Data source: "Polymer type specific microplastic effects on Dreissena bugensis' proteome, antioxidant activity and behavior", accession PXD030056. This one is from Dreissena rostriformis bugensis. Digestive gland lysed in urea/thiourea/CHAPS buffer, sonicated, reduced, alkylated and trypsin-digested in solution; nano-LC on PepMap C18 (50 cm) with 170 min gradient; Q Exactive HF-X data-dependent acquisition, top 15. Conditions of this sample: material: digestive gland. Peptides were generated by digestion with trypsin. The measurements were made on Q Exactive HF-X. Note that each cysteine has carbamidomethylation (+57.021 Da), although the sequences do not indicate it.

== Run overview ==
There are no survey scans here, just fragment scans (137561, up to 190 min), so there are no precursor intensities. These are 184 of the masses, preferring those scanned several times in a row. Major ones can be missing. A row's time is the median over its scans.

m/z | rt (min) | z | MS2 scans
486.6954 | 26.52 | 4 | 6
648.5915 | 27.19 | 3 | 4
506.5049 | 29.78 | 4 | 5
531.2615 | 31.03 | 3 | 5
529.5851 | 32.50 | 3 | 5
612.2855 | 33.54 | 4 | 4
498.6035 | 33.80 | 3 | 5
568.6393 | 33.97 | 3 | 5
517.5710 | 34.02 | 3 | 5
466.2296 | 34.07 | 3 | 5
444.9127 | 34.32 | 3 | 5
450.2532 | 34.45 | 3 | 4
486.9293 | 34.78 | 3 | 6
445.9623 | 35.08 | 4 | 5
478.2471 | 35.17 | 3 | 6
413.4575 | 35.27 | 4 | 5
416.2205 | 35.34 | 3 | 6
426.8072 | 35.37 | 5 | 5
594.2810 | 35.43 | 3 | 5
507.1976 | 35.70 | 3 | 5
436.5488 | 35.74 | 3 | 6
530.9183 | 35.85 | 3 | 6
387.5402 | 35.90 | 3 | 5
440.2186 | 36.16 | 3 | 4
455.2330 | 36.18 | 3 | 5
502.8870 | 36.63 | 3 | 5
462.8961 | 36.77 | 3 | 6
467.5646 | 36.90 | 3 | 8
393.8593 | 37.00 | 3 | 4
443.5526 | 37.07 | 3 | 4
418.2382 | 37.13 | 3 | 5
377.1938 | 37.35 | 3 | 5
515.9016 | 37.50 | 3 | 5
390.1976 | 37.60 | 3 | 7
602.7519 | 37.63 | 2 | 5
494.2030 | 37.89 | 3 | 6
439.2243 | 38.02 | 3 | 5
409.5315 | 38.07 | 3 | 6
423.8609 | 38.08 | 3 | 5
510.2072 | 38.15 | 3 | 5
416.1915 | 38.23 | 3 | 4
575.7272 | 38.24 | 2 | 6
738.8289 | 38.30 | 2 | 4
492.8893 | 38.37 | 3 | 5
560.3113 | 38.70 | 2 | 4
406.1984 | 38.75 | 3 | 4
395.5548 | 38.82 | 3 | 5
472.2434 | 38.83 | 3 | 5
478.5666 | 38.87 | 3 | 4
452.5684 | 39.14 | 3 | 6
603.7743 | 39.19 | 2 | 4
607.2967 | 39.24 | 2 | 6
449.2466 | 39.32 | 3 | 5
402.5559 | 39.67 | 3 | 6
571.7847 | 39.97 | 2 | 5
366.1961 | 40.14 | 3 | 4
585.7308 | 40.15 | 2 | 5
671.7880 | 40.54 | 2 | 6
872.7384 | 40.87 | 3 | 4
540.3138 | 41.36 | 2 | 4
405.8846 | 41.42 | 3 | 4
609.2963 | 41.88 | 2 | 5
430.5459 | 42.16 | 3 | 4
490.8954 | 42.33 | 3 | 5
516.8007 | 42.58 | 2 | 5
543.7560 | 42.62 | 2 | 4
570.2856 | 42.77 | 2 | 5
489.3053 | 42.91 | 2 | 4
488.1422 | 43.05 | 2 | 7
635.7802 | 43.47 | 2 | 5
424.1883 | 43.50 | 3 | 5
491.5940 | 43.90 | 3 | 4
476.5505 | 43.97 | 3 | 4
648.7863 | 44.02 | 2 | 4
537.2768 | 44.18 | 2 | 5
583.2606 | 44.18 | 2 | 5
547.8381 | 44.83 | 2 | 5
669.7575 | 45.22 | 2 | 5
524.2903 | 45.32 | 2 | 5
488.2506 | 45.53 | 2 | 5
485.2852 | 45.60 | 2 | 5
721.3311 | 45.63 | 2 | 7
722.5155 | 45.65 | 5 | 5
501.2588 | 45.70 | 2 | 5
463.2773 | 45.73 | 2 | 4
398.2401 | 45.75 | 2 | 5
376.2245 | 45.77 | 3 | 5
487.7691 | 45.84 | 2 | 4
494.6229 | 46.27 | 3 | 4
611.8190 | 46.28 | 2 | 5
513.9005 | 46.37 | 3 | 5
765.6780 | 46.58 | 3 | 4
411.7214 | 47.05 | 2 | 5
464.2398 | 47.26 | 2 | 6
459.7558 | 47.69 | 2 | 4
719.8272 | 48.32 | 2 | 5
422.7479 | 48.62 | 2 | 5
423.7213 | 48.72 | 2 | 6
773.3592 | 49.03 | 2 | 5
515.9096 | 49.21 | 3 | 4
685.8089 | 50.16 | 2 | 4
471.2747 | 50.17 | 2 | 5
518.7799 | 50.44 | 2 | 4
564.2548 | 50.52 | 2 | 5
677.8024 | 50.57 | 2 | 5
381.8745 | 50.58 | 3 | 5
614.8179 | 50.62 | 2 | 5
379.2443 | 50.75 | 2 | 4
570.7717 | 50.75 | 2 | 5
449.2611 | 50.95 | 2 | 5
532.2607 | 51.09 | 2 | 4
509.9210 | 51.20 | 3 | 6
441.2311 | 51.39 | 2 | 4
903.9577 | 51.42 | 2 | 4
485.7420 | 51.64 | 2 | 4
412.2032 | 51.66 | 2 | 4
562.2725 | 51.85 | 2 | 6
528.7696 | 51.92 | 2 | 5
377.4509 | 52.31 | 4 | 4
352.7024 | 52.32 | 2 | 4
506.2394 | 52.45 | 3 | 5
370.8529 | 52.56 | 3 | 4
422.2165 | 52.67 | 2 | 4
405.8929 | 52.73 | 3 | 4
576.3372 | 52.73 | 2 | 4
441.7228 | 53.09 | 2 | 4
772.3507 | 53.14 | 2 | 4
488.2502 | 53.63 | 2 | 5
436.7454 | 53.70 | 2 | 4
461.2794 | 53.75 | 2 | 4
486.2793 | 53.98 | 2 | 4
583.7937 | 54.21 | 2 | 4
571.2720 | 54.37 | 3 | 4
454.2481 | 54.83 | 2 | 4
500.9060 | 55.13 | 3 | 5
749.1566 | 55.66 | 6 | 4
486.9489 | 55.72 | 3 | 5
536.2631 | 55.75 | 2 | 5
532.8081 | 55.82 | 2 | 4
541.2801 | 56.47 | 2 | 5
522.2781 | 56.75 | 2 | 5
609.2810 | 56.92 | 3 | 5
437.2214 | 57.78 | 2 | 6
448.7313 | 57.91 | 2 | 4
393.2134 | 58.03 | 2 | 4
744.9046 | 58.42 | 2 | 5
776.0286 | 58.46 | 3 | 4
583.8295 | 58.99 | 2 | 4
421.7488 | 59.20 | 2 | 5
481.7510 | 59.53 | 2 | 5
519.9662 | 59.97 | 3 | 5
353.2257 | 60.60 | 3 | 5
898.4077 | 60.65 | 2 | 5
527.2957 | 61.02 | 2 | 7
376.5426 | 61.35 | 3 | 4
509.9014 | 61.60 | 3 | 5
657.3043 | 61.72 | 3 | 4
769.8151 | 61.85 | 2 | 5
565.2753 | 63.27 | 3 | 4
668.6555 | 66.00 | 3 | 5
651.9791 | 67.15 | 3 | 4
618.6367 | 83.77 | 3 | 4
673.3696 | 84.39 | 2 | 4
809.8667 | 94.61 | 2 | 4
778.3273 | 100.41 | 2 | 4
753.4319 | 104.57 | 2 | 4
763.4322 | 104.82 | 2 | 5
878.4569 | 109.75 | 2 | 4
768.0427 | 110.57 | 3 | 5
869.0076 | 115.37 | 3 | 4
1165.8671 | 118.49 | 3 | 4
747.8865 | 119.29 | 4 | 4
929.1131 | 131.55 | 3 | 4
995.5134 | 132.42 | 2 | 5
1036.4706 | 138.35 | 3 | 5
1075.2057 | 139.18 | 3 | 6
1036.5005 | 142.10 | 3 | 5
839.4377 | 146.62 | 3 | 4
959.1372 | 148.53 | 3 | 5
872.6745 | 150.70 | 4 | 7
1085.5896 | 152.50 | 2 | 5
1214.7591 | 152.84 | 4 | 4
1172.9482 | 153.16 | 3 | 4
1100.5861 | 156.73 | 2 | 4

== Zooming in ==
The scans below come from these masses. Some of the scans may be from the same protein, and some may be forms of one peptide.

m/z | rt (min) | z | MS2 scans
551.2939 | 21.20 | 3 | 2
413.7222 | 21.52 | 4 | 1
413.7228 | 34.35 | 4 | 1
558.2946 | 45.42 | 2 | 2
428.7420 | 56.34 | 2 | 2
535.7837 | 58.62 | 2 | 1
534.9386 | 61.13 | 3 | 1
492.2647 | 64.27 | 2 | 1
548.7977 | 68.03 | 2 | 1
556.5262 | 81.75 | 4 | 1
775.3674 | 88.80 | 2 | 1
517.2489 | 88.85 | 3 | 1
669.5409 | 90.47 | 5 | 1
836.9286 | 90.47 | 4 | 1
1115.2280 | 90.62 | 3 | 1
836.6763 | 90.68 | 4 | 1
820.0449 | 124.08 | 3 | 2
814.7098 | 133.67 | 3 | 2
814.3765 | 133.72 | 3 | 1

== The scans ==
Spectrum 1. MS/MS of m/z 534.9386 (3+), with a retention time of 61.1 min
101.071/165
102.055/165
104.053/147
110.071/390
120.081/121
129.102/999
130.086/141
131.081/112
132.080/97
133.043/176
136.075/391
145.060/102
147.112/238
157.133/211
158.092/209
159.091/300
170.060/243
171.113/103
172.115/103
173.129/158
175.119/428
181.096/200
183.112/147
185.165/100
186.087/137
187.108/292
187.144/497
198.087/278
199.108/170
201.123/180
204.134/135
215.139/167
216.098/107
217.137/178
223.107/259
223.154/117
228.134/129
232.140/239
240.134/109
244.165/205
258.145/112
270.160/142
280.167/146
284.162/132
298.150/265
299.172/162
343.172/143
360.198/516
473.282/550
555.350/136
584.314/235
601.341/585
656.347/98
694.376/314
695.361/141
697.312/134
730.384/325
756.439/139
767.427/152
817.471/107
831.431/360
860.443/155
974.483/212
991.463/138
Call: not identified

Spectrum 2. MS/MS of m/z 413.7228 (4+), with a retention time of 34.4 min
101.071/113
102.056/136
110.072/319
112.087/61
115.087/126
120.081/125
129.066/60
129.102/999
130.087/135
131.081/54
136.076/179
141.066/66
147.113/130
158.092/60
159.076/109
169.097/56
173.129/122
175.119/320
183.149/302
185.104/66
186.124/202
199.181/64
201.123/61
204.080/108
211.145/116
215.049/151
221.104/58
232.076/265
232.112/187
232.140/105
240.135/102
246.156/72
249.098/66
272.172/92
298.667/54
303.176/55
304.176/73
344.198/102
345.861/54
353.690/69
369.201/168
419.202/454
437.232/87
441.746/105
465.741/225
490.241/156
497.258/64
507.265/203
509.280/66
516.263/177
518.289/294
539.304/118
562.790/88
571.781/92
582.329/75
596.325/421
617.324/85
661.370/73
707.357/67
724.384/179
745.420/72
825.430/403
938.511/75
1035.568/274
Call: ACVTGKPITQGGIHGR, probability 0.99
Protein: glutamate dehydrogenase [NAD(P)(+)] (DPMN_024306, A0A9D4LPJ0, Dreissena polymorpha)
Fragment annotation:
101.071	Q immonium
110.072	H immonium
112.087	R-NH3 immonium
158.092	y1-NH3
175.119	y1
185.104	y3^2
204.080	a2
232.076	b2
232.140	y2
298.667	y6^2
345.861	y10^3
369.201	y3
509.280	y10-H2O^2
518.289	y10^2
539.304	y5
582.329	y11^2
596.325	y6
661.370	y13^2
707.357	y7-NH3
724.384	y7
825.430	y8
938.511	y9
1035.568	y10

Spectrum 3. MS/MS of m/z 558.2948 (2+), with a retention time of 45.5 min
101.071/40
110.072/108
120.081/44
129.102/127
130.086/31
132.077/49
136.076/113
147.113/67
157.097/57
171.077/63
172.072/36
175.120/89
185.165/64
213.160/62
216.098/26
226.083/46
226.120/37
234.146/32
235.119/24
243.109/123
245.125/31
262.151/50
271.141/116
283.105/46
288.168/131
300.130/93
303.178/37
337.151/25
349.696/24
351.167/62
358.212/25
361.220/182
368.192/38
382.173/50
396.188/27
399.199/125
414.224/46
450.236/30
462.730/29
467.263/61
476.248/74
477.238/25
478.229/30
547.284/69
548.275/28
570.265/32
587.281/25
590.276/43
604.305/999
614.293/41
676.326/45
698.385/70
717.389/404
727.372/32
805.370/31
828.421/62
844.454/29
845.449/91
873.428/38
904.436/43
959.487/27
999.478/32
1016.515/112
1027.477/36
Call: VGNQIGADVSR, probability 0.99
Protein: Phytanoyl-CoA dioxygenase (DPMN_149066, A0A9D4FCX6, Dreissena polymorpha)
Fragment annotation:
101.071	Q immonium
129.102	a2
157.097	b2
172.072	internal-GN
175.120	y1
243.109	internal-NQ
245.125	y2-NH3
262.151	y2
271.141	b3
300.130	internal-GNQ
361.220	y3
382.173	b4-NH3
399.199	b4
414.224	y8-H2O^2
476.248	y4
547.284	y5
587.281	y6-NH3
604.305	y6
717.389	y7
828.421	y8-NH3
845.449	y8
959.487	y9
999.478	y10-NH3
1016.515	y10

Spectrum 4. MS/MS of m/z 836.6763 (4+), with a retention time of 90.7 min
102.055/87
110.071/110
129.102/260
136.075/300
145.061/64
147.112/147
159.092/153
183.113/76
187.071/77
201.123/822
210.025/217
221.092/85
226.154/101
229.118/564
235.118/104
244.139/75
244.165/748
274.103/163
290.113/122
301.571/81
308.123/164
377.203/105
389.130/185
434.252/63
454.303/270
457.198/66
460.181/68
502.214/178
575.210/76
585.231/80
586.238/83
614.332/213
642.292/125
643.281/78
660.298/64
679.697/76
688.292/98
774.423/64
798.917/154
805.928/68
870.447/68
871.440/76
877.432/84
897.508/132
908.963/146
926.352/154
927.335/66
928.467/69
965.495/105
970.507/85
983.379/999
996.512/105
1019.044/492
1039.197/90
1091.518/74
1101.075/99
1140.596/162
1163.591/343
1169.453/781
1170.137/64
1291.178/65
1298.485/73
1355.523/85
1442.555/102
Call: DLEDYKIEHGTIIGYPHAKPYEGNLLTEK, probability 0.90
Protein: glutamate dehydrogenase [NAD(P)(+)] (DPMN_024306, A0A9D4LPJ0, Dreissena polymorpha)
Fragment annotation:
102.055	E immonium
110.071	H immonium
129.102	y1-H2O
136.075	Y immonium
147.112	y1
201.123	a2
229.118	b2
377.203	y3
434.252	internal-PHAK
642.292	b11-H2O^2
774.423	y7
798.917	y14^2
871.440	y15-H2O^2
877.432	b7
908.963	y16^2
965.495	y17^2
1039.197	y27^3
1101.075	y20^2
1163.591	y10

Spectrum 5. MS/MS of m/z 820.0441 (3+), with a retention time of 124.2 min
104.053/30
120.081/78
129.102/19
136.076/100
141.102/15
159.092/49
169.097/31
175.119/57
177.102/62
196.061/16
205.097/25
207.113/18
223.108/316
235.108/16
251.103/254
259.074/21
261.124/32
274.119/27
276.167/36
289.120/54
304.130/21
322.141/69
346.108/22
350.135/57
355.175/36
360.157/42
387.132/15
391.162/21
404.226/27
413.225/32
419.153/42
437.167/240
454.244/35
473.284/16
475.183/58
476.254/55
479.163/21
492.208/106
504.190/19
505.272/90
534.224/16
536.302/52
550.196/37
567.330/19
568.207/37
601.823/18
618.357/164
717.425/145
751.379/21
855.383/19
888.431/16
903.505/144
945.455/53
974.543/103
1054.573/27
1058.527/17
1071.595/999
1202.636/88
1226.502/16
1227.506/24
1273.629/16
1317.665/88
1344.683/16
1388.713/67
Call: EM[+15.9949]SWIADTYANTLGHYDINAR selected as M+1, probability 0.90
Protein: glutamate dehydrogenase [NAD(P)(+)] (DPMN_024306, A0A9D4LPJ0, Dreissena polymorpha)
Fragment annotation:
104.053	M immonium
136.076	Y immonium
159.092	W immonium
175.119	y1
259.074	b2-H2O
346.108	b3-H2O
473.284	y4
550.196	b4
751.379	y6
888.431	y7
945.455	y8
1058.527	y9
1273.629	y11
1344.683	y12

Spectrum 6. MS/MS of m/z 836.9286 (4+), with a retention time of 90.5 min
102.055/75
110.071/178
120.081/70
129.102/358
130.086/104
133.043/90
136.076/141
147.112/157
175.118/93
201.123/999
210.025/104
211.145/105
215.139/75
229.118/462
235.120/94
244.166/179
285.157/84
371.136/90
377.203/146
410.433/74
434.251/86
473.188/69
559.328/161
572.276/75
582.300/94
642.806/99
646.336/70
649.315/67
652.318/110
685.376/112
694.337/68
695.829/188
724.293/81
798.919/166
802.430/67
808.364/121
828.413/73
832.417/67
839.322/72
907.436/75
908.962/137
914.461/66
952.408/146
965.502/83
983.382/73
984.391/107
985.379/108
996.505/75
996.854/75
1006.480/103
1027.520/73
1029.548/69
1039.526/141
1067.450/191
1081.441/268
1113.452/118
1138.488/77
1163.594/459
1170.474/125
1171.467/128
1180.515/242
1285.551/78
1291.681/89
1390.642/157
Call: DLEDYKIEHGTIIGYPHAKPYEGNLLTEK selected as M+1, probability 0.90
Protein: glutamate dehydrogenase [NAD(P)(+)] (DPMN_024306, A0A9D4LPJ0, Dreissena polymorpha)
Fragment annotation:
102.055	E immonium
110.071	H immonium
129.102	y1-H2O
130.086	y1-NH3
136.076	Y immonium
147.112	y1
201.123	a2
215.139	internal-TI
229.118	b2
235.120	internal-PH
285.157	internal-GNL
377.203	y3
434.251	internal-PHAK
473.188	b4
572.276	b9^2
582.300	y10^2
646.336	y11^2
798.919	y14^2
832.417	precursor-NH3^4
908.962	y16^2
914.461	b24^3
965.502	y17^2
1006.480	b8
1163.594	y10
1291.681	y11

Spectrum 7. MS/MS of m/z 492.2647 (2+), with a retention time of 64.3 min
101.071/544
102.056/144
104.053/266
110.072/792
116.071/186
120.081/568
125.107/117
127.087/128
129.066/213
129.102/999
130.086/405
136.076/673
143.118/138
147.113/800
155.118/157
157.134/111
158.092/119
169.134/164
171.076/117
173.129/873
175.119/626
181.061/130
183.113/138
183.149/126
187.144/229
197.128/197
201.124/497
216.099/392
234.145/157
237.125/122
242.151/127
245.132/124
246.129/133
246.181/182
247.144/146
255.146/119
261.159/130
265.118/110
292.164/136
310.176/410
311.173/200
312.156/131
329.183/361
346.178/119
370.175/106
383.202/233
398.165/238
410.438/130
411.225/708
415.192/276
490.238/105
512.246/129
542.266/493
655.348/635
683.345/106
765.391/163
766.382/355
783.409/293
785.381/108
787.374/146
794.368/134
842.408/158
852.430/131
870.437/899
Call: LSQLMTYK, probability 0.99
Protein: glutamate dehydrogenase [NAD(P)(+)] (DPMN_024306, A0A9D4LPJ0, Dreissena polymorpha)
Fragment annotation:
101.071	Q immonium
104.053	M immonium
129.102	y1-H2O
130.086	y1-NH3
136.076	Y immonium
147.113	y1
173.129	a2
183.113	b2-H2O
201.124	b2
216.099	internal-SQ
237.125	internal-TY-CO
242.151	internal-QL
245.132	internal-LM
265.118	internal-TY
292.164	y2-H2O
310.176	y2
311.173	b3-H2O
312.156	b3-NH3
329.183	b3
346.178	internal-LMT
383.202	y6-H2O^2
411.225	y3
542.266	y4
655.348	y5
765.391	y6-H2O
766.382	y6-NH3
783.409	y6
852.430	y7-H2O
870.437	y7

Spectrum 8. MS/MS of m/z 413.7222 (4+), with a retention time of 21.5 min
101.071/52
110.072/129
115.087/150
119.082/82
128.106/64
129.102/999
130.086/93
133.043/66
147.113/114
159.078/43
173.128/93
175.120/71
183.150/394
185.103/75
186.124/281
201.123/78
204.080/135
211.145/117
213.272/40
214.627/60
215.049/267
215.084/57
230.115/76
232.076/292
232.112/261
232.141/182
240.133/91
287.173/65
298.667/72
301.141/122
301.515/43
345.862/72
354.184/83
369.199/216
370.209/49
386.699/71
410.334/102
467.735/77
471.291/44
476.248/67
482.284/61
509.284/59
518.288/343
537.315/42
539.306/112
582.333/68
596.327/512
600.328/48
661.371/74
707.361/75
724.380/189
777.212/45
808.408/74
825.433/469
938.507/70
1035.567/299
Same precursor as scan 2, but 13 min earlier. Shared peaks include scan 2's y6^2, y7, y8, y10, y10^2, y10^3, y11^2 and y13^2.
Call: ACVTGKPITQGGIHGR, probability 0.99
Protein: glutamate dehydrogenase [NAD(P)(+)] (DPMN_024306, A0A9D4LPJ0, Dreissena polymorpha)
Fragment annotation:
101.071	Q immonium
110.072	H immonium
133.043	C(cam) immonium
159.078	internal-TG
173.128	internal-VT-CO
175.120	y1
183.150	internal-PI-CO
185.103	y3^2
186.124	internal-GK
201.123	internal-VT
204.080	a2
211.145	internal-PI
230.115	internal-TQ
232.076	b2
232.141	y2
287.173	internal-TGK
298.667	y6^2
345.862	y10^3
354.184	y7-NH3^2
369.199	y3
482.284	y4
509.284	y10-H2O^2
518.288	y10^2
539.306	y5
582.333	y11^2
596.327	y6
661.371	y13^2
707.361	y7-NH3
724.380	y7
808.408	y8-NH3
825.433	y8
1035.567	y10

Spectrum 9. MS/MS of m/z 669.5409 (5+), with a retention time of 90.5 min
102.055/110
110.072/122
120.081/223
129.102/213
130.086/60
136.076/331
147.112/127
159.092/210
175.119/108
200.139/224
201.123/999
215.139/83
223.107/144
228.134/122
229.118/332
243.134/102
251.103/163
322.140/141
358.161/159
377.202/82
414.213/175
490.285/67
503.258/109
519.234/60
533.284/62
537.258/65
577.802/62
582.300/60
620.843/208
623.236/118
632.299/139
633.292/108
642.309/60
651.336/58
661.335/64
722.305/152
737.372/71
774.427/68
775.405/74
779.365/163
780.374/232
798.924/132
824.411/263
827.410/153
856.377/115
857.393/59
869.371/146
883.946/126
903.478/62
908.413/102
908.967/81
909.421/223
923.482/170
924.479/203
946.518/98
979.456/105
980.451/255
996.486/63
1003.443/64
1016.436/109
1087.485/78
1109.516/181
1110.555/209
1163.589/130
Same neutral mass as scan 4, in a different charge state and at about the same time. Shared peaks include scan 4's b2, y1, y3, y7, y10, y14^2 and y16^2.
Call: DLEDYKIEHGTIIGYPHAKPYEGNLLTEK, probability 0.90
Protein: glutamate dehydrogenase [NAD(P)(+)] (DPMN_024306, A0A9D4LPJ0, Dreissena polymorpha)
Fragment annotation:
102.055	E immonium
110.072	H immonium
129.102	y1-H2O
130.086	y1-NH3
136.076	Y immonium
147.112	y1
201.123	a2
229.118	b2
358.161	b3
377.202	y3
490.285	y4
582.300	y10^2
661.335	b17^3
774.427	y7
798.924	y14^2
903.478	y8
908.967	y16^2
1163.589	y10
Likely co-fragmented peptide: DLEAEFEAEQR (2+, m/z 668.80): y1 175.119, y4 503.258, y5 632.299, y6 779.365, y7 908.413

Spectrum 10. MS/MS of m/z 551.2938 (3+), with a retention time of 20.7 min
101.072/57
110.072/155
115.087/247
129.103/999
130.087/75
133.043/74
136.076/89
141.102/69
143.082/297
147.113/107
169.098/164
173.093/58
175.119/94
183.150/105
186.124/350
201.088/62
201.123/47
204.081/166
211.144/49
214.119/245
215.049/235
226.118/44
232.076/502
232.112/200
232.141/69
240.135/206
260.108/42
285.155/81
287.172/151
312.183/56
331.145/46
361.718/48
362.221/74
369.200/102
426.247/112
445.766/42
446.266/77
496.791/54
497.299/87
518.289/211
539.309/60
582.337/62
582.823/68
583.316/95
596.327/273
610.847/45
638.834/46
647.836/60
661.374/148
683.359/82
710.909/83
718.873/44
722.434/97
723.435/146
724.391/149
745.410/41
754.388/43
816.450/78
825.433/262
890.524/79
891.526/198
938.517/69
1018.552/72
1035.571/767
Same neutral mass as scan 8, at another charge. The peaks in common include that scan's y5, y6, y7, y8, y10, y10^2, y11^2 and y13^2.
Call: ACVTGKPITQGGIHGR, probability 0.99
Protein: glutamate dehydrogenase [NAD(P)(+)] (DPMN_024306, A0A9D4LPJ0, Dreissena polymorpha)
Fragment annotation:
101.072	Q immonium
110.072	H immonium
133.043	C(cam) immonium
175.119	y1
204.081	a2
232.076	b2
232.141	y2
287.172	internal-TGK
331.145	b3
369.200	y3
518.289	y10^2
539.309	y5
582.337	y11^2
596.327	y6
610.847	y12^2
661.374	y13^2
710.909	y14^2
724.391	y7
825.433	y8
938.517	y9
1018.552	y10-NH3
1035.571	y10

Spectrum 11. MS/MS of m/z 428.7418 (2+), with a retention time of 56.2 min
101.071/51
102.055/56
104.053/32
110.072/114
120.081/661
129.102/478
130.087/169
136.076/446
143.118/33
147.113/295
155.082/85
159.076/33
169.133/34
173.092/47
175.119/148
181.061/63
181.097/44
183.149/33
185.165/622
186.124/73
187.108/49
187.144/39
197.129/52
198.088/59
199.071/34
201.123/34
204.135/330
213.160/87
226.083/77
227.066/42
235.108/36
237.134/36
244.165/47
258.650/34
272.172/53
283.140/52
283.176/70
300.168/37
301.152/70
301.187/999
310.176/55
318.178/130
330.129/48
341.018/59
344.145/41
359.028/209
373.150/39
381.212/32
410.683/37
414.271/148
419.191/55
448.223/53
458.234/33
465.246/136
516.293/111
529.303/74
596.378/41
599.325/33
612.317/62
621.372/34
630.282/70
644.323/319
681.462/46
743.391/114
Call: LVDDLPGK, probability 0.99
Protein: glutamate dehydrogenase [NAD(P)(+)] (DPMN_024306, A0A9D4LPJ0, Dreissena polymorpha)
Fragment annotation:
129.102	y1-H2O
130.087	y1-NH3
147.113	y1
155.082	internal-PG
185.165	a2
186.124	y2-H2O
187.108	y2-NH3
204.135	y2
213.160	b2
283.176	y3-H2O
301.187	y3
310.176	b3-H2O
330.129	internal-VDD
344.145	internal-DDL
414.271	y4
529.303	y5
644.323	y6
743.391	y7

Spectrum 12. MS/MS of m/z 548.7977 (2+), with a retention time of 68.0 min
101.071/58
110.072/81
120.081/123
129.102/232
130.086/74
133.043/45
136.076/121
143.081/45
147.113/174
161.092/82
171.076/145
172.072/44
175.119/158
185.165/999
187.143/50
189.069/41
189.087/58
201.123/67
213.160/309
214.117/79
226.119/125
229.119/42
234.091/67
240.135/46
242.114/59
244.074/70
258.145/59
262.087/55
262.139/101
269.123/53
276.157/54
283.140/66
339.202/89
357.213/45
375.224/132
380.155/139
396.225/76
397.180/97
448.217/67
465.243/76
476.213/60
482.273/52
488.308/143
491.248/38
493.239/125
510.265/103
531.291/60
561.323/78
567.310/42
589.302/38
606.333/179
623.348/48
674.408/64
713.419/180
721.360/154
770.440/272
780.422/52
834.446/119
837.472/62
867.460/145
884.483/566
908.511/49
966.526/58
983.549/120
Call: TSAYITAIEK, probability 0.90
Protein: glutamate dehydrogenase [NAD(P)(+)] (DPMN_024306, A0A9D4LPJ0, Dreissena polymorpha)
Fragment annotation:
129.102	y1-H2O
130.086	y1-NH3
136.076	Y immonium
147.113	y1
161.092	a2
171.076	b2-H2O
189.087	b2
242.114	b3-H2O
258.145	y2-H2O
276.157	y2
561.323	y5
674.408	y6
837.472	y7
908.511	y8

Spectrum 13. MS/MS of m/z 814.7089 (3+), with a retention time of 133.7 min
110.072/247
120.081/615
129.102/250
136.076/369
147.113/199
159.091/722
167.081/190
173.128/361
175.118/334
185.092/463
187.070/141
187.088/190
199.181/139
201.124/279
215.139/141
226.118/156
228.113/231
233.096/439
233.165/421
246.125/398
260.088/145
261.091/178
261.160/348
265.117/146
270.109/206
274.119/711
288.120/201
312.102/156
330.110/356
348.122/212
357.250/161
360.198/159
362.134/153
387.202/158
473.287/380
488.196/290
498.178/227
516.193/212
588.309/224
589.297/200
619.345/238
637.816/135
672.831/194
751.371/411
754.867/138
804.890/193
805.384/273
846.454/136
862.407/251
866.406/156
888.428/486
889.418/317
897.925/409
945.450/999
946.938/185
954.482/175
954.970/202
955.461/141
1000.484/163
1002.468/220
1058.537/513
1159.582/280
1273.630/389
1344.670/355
Call: EMSWIADTYANTLGHYDINAR selected as M+1, probability 0.99
Protein: glutamate dehydrogenase [NAD(P)(+)] (DPMN_024306, A0A9D4LPJ0, Dreissena polymorpha)
Fragment annotation:
110.072	H immonium
136.076	Y immonium
159.091	W immonium
175.118	y1
187.070	internal-AD
215.139	internal-TL
233.096	a2
246.125	internal-SW-CO
261.091	b2
265.117	internal-TY
270.109	internal-ADT-H2O
274.119	internal-SW
288.120	internal-ADT
330.110	b3-H2O
348.122	b3
360.198	y3
387.202	internal-SWI
473.287	y4
516.193	b4-H2O
588.309	y5
672.831	y12^2
751.371	y6
804.890	y14^2
805.384	y14^2+i
862.407	y15^2
888.428	y7
889.418	y16-NH3^2
897.925	y16^2
945.450	y8
1058.537	y9
1159.582	y10
1273.630	y11
1344.670	y12

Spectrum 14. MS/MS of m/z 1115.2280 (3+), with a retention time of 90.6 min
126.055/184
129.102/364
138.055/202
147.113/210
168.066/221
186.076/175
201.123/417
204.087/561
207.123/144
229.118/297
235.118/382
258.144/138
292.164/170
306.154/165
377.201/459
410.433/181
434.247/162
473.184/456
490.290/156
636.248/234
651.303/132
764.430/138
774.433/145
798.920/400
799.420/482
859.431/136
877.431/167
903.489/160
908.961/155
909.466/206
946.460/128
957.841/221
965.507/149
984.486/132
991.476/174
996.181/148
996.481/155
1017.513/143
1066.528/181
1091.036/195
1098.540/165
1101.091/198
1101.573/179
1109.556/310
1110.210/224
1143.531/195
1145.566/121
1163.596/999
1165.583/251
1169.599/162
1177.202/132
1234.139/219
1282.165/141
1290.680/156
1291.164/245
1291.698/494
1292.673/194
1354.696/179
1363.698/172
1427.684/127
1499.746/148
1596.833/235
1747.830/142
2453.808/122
Same neutral mass as scan 9, at another charge and at about the same time. Shared peaks include scan 9's y1, y3, y4, y7, y8, y10, y14^2 and y16^2.
Call: DLEDYKIEHGTIIGYPHAKPYEGNLLTEK, probability 0.99
Protein: glutamate dehydrogenase [NAD(P)(+)] (DPMN_024306, A0A9D4LPJ0, Dreissena polymorpha)
Fragment annotation:
129.102	y1-H2O
147.113	y1
201.123	a2
207.123	internal-PH-CO
229.118	b2
235.118	internal-PH
258.144	y2-H2O
292.164	internal-YK
306.154	internal-PHA
377.201	y3
434.247	internal-PHAK
473.184	b4
490.290	y4
636.248	b5
651.303	b11^2
774.433	y7
798.920	y14^2
799.420	y14^2+i
859.431	b7-H2O
877.431	b7
903.489	y8
908.961	y16^2
909.466	y16^2+i
965.507	y17^2
991.476	b17^2
996.181	y26^3
1066.528	y9
1091.036	b19^2
1101.091	y20^2
1109.556	precursor-NH3^3
1143.531	b9
1145.566	y10-H2O
1163.596	y10
1169.599	y21^2
1234.139	y22^2
1282.165	y23-NH3^2
1290.680	y23^2
1291.698	y11
1427.684	b25^2
1596.833	y14
1747.830	b15

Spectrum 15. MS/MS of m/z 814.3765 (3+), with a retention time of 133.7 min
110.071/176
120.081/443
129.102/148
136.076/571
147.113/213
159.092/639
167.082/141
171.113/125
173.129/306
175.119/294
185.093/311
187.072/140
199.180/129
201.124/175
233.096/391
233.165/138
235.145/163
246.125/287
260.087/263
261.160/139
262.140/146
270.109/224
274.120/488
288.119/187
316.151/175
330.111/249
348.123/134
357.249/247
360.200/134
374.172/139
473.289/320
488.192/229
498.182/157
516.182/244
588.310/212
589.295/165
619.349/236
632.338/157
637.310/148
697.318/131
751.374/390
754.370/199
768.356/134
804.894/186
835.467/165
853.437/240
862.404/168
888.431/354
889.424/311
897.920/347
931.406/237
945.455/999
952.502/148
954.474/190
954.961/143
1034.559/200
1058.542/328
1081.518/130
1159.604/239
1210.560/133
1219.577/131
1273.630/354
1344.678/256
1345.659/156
Call: EMSWIADTYANTLGHYDINAR, probability 0.99
Protein: glutamate dehydrogenase [NAD(P)(+)] (DPMN_024306, A0A9D4LPJ0, Dreissena polymorpha)
Fragment annotation:
110.071	H immonium
136.076	Y immonium
159.092	W immonium
171.113	internal-LG
175.119	y1
187.072	internal-AD
233.096	a2
246.125	internal-SW-CO
270.109	internal-ADT-H2O
274.120	internal-SW
288.119	internal-ADT
330.111	b3-H2O
348.123	b3
360.200	y3
473.289	y4
588.310	y5
637.310	y11^2
751.374	y6
754.370	y13^2
804.894	y14^2
862.404	y15^2
888.431	y7
889.424	y16-NH3^2
897.920	y16^2
945.455	y8
954.474	y17^2
1058.542	y9
1159.604	y10
1273.630	y11
1344.678	y12

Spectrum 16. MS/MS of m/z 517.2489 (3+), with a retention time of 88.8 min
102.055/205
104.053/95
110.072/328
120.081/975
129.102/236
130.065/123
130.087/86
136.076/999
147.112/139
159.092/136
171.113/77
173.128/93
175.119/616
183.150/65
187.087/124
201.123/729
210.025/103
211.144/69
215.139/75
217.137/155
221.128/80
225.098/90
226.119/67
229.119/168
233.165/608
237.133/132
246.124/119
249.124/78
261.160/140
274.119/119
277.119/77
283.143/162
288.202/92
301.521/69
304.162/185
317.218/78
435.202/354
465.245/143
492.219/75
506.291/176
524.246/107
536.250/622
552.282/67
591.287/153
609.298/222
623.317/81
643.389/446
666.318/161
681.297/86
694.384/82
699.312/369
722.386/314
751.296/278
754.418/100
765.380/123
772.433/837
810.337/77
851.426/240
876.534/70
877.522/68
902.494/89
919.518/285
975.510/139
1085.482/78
Call: DIVHSGLEYTMER, probability 0.99
Protein: glutamate dehydrogenase [NAD(P)(+)] (DPMN_024306, A0A9D4LPJ0, Dreissena polymorpha)
Fragment annotation:
102.055	E immonium
104.053	M immonium
110.072	H immonium
136.076	Y immonium
171.113	internal-GL
175.119	y1
201.123	a2
225.098	internal-HS
229.119	b2
237.133	internal-VH
304.162	y2
435.202	y3
465.245	b4
536.250	y4
552.282	b5
591.287	b6-H2O
609.298	b6
681.297	y5-H2O
694.384	a7
699.312	y5
722.386	b7
810.337	y6-H2O
851.426	b8
1085.482	y9

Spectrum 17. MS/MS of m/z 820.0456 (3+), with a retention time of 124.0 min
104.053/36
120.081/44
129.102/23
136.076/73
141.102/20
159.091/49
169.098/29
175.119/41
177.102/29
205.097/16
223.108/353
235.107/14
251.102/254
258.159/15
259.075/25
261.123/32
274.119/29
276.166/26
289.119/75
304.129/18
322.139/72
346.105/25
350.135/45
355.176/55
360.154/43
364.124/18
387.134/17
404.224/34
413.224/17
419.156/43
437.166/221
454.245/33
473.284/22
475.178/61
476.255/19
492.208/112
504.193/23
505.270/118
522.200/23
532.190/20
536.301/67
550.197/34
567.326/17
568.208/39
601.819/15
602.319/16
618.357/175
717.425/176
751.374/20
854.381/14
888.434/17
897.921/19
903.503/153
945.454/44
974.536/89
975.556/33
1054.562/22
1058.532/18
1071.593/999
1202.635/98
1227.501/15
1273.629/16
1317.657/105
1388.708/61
Call: EM[+15.9949]SWIADTYANTLGHYDINAR selected as M+1, probability 0.90
Protein: glutamate dehydrogenase [NAD(P)(+)] (DPMN_024306, A0A9D4LPJ0, Dreissena polymorpha)
Fragment annotation:
104.053	M immonium
136.076	Y immonium
159.091	W immonium
175.119	y1
259.075	b2-H2O
346.105	b3-H2O
473.284	y4
522.200	a4
532.190	b4-H2O
550.197	b4
751.374	y6
888.434	y7
897.921	y16^2
945.454	y8
1058.532	y9
1273.629	y11

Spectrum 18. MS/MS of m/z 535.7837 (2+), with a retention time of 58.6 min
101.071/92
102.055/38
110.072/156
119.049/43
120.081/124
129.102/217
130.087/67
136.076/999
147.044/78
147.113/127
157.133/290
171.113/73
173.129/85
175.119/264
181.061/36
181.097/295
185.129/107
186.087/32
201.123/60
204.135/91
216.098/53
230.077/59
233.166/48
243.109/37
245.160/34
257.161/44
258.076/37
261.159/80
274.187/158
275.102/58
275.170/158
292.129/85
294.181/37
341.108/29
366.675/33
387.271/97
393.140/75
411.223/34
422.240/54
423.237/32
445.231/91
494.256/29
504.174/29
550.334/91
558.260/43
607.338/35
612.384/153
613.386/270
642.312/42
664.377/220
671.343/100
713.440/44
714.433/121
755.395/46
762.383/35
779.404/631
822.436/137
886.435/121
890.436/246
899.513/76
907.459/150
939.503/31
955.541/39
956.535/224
Call: ALSQLM[+15.9949]TYK, probability 0.99
Protein: glutamate dehydrogenase [NAD(P)(+)] (DPMN_024306, A0A9D4LPJ0, Dreissena polymorpha)
Fragment annotation:
101.071	Q immonium
129.102	y1-H2O
130.087	y1-NH3
136.076	Y immonium
147.113	y1
157.133	a2
185.129	b2
411.223	y3
558.260	y4
671.343	y5
822.436	y7-CH4SO
886.435	y7

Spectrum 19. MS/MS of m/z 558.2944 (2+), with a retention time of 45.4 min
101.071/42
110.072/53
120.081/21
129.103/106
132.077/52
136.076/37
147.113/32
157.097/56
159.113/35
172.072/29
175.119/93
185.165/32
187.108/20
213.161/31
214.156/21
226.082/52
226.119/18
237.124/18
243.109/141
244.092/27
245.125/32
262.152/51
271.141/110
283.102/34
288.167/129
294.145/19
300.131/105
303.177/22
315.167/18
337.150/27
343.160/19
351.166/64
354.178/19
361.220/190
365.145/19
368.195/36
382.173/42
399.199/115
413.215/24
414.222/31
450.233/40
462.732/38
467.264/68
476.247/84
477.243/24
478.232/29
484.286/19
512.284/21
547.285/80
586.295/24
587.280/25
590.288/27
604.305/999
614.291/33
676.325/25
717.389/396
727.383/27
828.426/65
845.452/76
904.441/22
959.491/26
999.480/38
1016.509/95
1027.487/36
Same precursor as scan 3 and at about the same time. Shared peaks include scan 3's y3, y4, y5, y6, y7, y8, y9 and y10.
Call: VGNQIGADVSR, probability 0.99
Protein: Phytanoyl-CoA dioxygenase (DPMN_149066, A0A9D4FCX6, Dreissena polymorpha)
Fragment annotation:
101.071	Q immonium
129.103	a2
157.097	b2
159.113	internal-VS-CO
172.072	internal-GN
175.119	y1
187.108	internal-VS
243.109	internal-NQ
244.092	internal-GAD
245.125	y2-NH3
262.152	y2
271.141	b3
294.145	y6-NH3^2
300.131	internal-GNQ
343.160	internal-GADV
361.220	y3
382.173	b4-NH3
399.199	b4
413.215	internal-GNQI
414.222	y8-H2O^2
476.247	y4
484.286	a5
512.284	b5
547.285	y5
586.295	y6-H2O
587.280	y6-NH3
604.305	y6
717.389	y7
828.426	y8-NH3
845.452	y8
959.491	y9
999.480	y10-NH3
1016.509	y10

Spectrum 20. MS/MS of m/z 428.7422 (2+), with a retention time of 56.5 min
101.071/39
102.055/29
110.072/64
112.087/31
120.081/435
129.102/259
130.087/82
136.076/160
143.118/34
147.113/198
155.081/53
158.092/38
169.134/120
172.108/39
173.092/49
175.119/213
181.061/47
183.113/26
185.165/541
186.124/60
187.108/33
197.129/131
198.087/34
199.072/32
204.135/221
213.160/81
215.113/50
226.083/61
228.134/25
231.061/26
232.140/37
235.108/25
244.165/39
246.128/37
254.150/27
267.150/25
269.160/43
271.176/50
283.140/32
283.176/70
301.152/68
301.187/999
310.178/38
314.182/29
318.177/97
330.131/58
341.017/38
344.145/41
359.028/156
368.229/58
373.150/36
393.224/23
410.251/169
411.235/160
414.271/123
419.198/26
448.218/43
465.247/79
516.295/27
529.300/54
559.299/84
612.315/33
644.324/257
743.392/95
Same precursor as scan 11 and at about the same time. Shared peaks include that scan's b2, y1, y2, y3, y4, y5, y6 and y7.
Call: LVDDLPGK, probability 0.99
Protein: glutamate dehydrogenase [NAD(P)(+)] (DPMN_024306, A0A9D4LPJ0, Dreissena polymorpha)
Fragment annotation:
129.102	y1-H2O
130.087	y1-NH3
147.113	y1
155.081	internal-PG
185.165	a2
186.124	y2-H2O
187.108	y2-NH3
204.135	y2
213.160	b2
231.061	internal-DD
283.176	y3-H2O
301.187	y3
310.178	b3-H2O
330.131	internal-VDD
344.145	internal-DDL
414.271	y4
529.300	y5
644.324	y6
743.392	y7

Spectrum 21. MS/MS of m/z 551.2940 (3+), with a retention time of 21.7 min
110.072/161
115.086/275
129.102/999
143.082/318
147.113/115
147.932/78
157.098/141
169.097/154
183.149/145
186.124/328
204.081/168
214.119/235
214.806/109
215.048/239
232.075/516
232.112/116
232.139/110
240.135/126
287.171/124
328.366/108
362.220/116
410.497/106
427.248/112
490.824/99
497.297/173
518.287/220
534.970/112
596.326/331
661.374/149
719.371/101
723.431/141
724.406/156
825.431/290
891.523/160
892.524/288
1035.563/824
The same neutral mass as scan 8, in a different charge state and at about the same time. Shared peaks include scan 8's b2, y2, y6, y8, y10, y10^2 and y13^2.
Call: ACVTGKPITQGGIHGR, probability 0.90
Protein: glutamate dehydrogenase [NAD(P)(+)] (DPMN_024306, A0A9D4LPJ0, Dreissena polymorpha)
Fragment annotation:
110.072	H immonium
204.081	a2
232.075	b2
232.139	y2
287.171	internal-TGK
518.287	y10^2
596.326	y6
661.374	y13^2
825.431	y8
1035.563	y10

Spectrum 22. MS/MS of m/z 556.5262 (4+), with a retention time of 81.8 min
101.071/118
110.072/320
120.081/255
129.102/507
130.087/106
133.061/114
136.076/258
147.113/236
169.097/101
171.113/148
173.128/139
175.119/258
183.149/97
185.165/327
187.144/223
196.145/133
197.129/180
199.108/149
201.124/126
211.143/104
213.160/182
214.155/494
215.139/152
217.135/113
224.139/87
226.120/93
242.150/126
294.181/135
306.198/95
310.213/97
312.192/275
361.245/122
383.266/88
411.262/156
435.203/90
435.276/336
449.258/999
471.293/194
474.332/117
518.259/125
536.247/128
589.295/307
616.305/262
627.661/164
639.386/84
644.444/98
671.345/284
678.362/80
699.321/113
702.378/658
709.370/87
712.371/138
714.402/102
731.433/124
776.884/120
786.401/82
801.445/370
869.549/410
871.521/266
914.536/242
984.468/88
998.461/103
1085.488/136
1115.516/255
Call: ISGASEKDIVHSGLEYTMER selected as M+1, probability 0.90
Protein: glutamate dehydrogenase [NAD(P)(+)] (DPMN_024306, A0A9D4LPJ0, Dreissena polymorpha)
Fragment annotation:
110.072	H immonium
136.076	Y immonium
173.128	a2
175.119	y1
201.124	b2
435.203	y3
536.247	y4
699.321	y5
998.461	y8
1085.488	y9

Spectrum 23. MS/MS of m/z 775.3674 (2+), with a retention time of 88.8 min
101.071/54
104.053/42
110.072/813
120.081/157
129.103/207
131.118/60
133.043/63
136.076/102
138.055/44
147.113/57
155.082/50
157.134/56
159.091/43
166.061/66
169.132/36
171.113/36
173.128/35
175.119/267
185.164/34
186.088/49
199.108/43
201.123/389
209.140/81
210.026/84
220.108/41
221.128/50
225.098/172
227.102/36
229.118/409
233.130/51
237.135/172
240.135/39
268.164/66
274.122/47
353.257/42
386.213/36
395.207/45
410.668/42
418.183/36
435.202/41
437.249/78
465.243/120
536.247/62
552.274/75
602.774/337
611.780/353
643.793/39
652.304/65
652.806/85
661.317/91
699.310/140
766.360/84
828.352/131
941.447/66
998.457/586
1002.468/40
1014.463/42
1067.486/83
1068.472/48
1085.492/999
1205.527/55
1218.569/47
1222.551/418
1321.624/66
Same neutral mass as scan 16, at another charge and at about the same time. The peaks in common include scan 16's b2, b4, b5, y1, y3, y4, y5 and y9.
Call: DIVHSGLEYTMER, probability 0.99
Protein: glutamate dehydrogenase [NAD(P)(+)] (DPMN_024306, A0A9D4LPJ0, Dreissena polymorpha)
Fragment annotation:
104.053	M immonium
110.072	H immonium
136.076	Y immonium
171.113	internal-GL
175.119	y1
201.123	a2
209.140	internal-VH-CO
225.098	internal-HS
229.118	b2
237.135	internal-VH
418.183	y3-NH3
435.202	y3
437.249	a4
465.243	b4
536.247	y4
552.274	b5
602.774	y10-H2O^2
611.780	y10^2
652.304	y11-H2O^2
652.806	y11-NH3^2
661.317	y11^2
699.310	y5
766.360	precursor-H2O^2
828.352	y6
941.447	y7
998.457	y8
1067.486	y9-H2O
1068.472	y9-NH3
1085.492	y9
1205.527	y10-NH3
1222.551	y10
1321.624	y11

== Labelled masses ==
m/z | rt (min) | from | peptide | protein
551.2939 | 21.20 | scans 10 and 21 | ACVTGKPITQGGIHGR | glutamate dehydrogenase [NAD(P)(+)] (A0A9D4LPJ0)
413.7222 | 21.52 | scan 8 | ACVTGKPITQGGIHGR | glutamate dehydrogenase [NAD(P)(+)] (A0A9D4LPJ0)
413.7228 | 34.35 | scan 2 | ACVTGKPITQGGIHGR | glutamate dehydrogenase [NAD(P)(+)] (A0A9D4LPJ0)
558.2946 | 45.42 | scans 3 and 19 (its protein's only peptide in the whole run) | VGNQIGADVSR | Phytanoyl-CoA dioxygenase (A0A9D4FCX6) (rests on one peptide)
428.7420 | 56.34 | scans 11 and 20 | LVDDLPGK | glutamate dehydrogenase [NAD(P)(+)] (A0A9D4LPJ0)
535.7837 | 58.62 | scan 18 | ALSQLM[+15.9949]TYK | glutamate dehydrogenase [NAD(P)(+)] (A0A9D4LPJ0)
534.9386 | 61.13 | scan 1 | unknown | -
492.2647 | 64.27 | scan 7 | LSQLMTYK | glutamate dehydrogenase [NAD(P)(+)] (A0A9D4LPJ0)
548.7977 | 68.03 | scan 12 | TSAYITAIEK | glutamate dehydrogenase [NAD(P)(+)] (A0A9D4LPJ0)
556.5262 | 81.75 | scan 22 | ISGASEKDIVHSGLEYTMER selected as M+1 | glutamate dehydrogenase [NAD(P)(+)] (A0A9D4LPJ0)
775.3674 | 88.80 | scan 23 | DIVHSGLEYTMER | glutamate dehydrogenase [NAD(P)(+)] (A0A9D4LPJ0)
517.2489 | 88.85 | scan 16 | DIVHSGLEYTMER | glutamate dehydrogenase [NAD(P)(+)] (A0A9D4LPJ0)
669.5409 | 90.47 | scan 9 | DLEDYKIEHGTIIGYPHAKPYEGNLLTEK | glutamate dehydrogenase [NAD(P)(+)] (A0A9D4LPJ0)
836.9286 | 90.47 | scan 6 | DLEDYKIEHGTIIGYPHAKPYEGNLLTEK selected as M+1 | glutamate dehydrogenase [NAD(P)(+)] (A0A9D4LPJ0)
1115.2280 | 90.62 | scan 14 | DLEDYKIEHGTIIGYPHAKPYEGNLLTEK | glutamate dehydrogenase [NAD(P)(+)] (A0A9D4LPJ0)
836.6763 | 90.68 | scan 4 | DLEDYKIEHGTIIGYPHAKPYEGNLLTEK | glutamate dehydrogenase [NAD(P)(+)] (A0A9D4LPJ0)
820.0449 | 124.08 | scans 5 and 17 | EM[+15.9949]SWIADTYANTLGHYDINAR selected as M+1 | glutamate dehydrogenase [NAD(P)(+)] (A0A9D4LPJ0)
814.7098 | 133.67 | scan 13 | EMSWIADTYANTLGHYDINAR selected as M+1 | glutamate dehydrogenase [NAD(P)(+)] (A0A9D4LPJ0)
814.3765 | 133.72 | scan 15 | EMSWIADTYANTLGHYDINAR | glutamate dehydrogenase [NAD(P)(+)] (A0A9D4LPJ0)

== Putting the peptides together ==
- Scans 2, 4, 5, 6, 7, 8, 9, 10, 11, 12, 13, 14, 15, 16, 17, 18, 20, 21, 22 and 23: 9 peptides of glutamate dehydrogenase [NAD(P)(+)] (DPMN_024306, A0A9D4LPJ0, Dreissena polymorpha). These scans cover residues 70-77, 148-156, 217-253, 332-360, 482-501 and 521-530 of its 543 residues.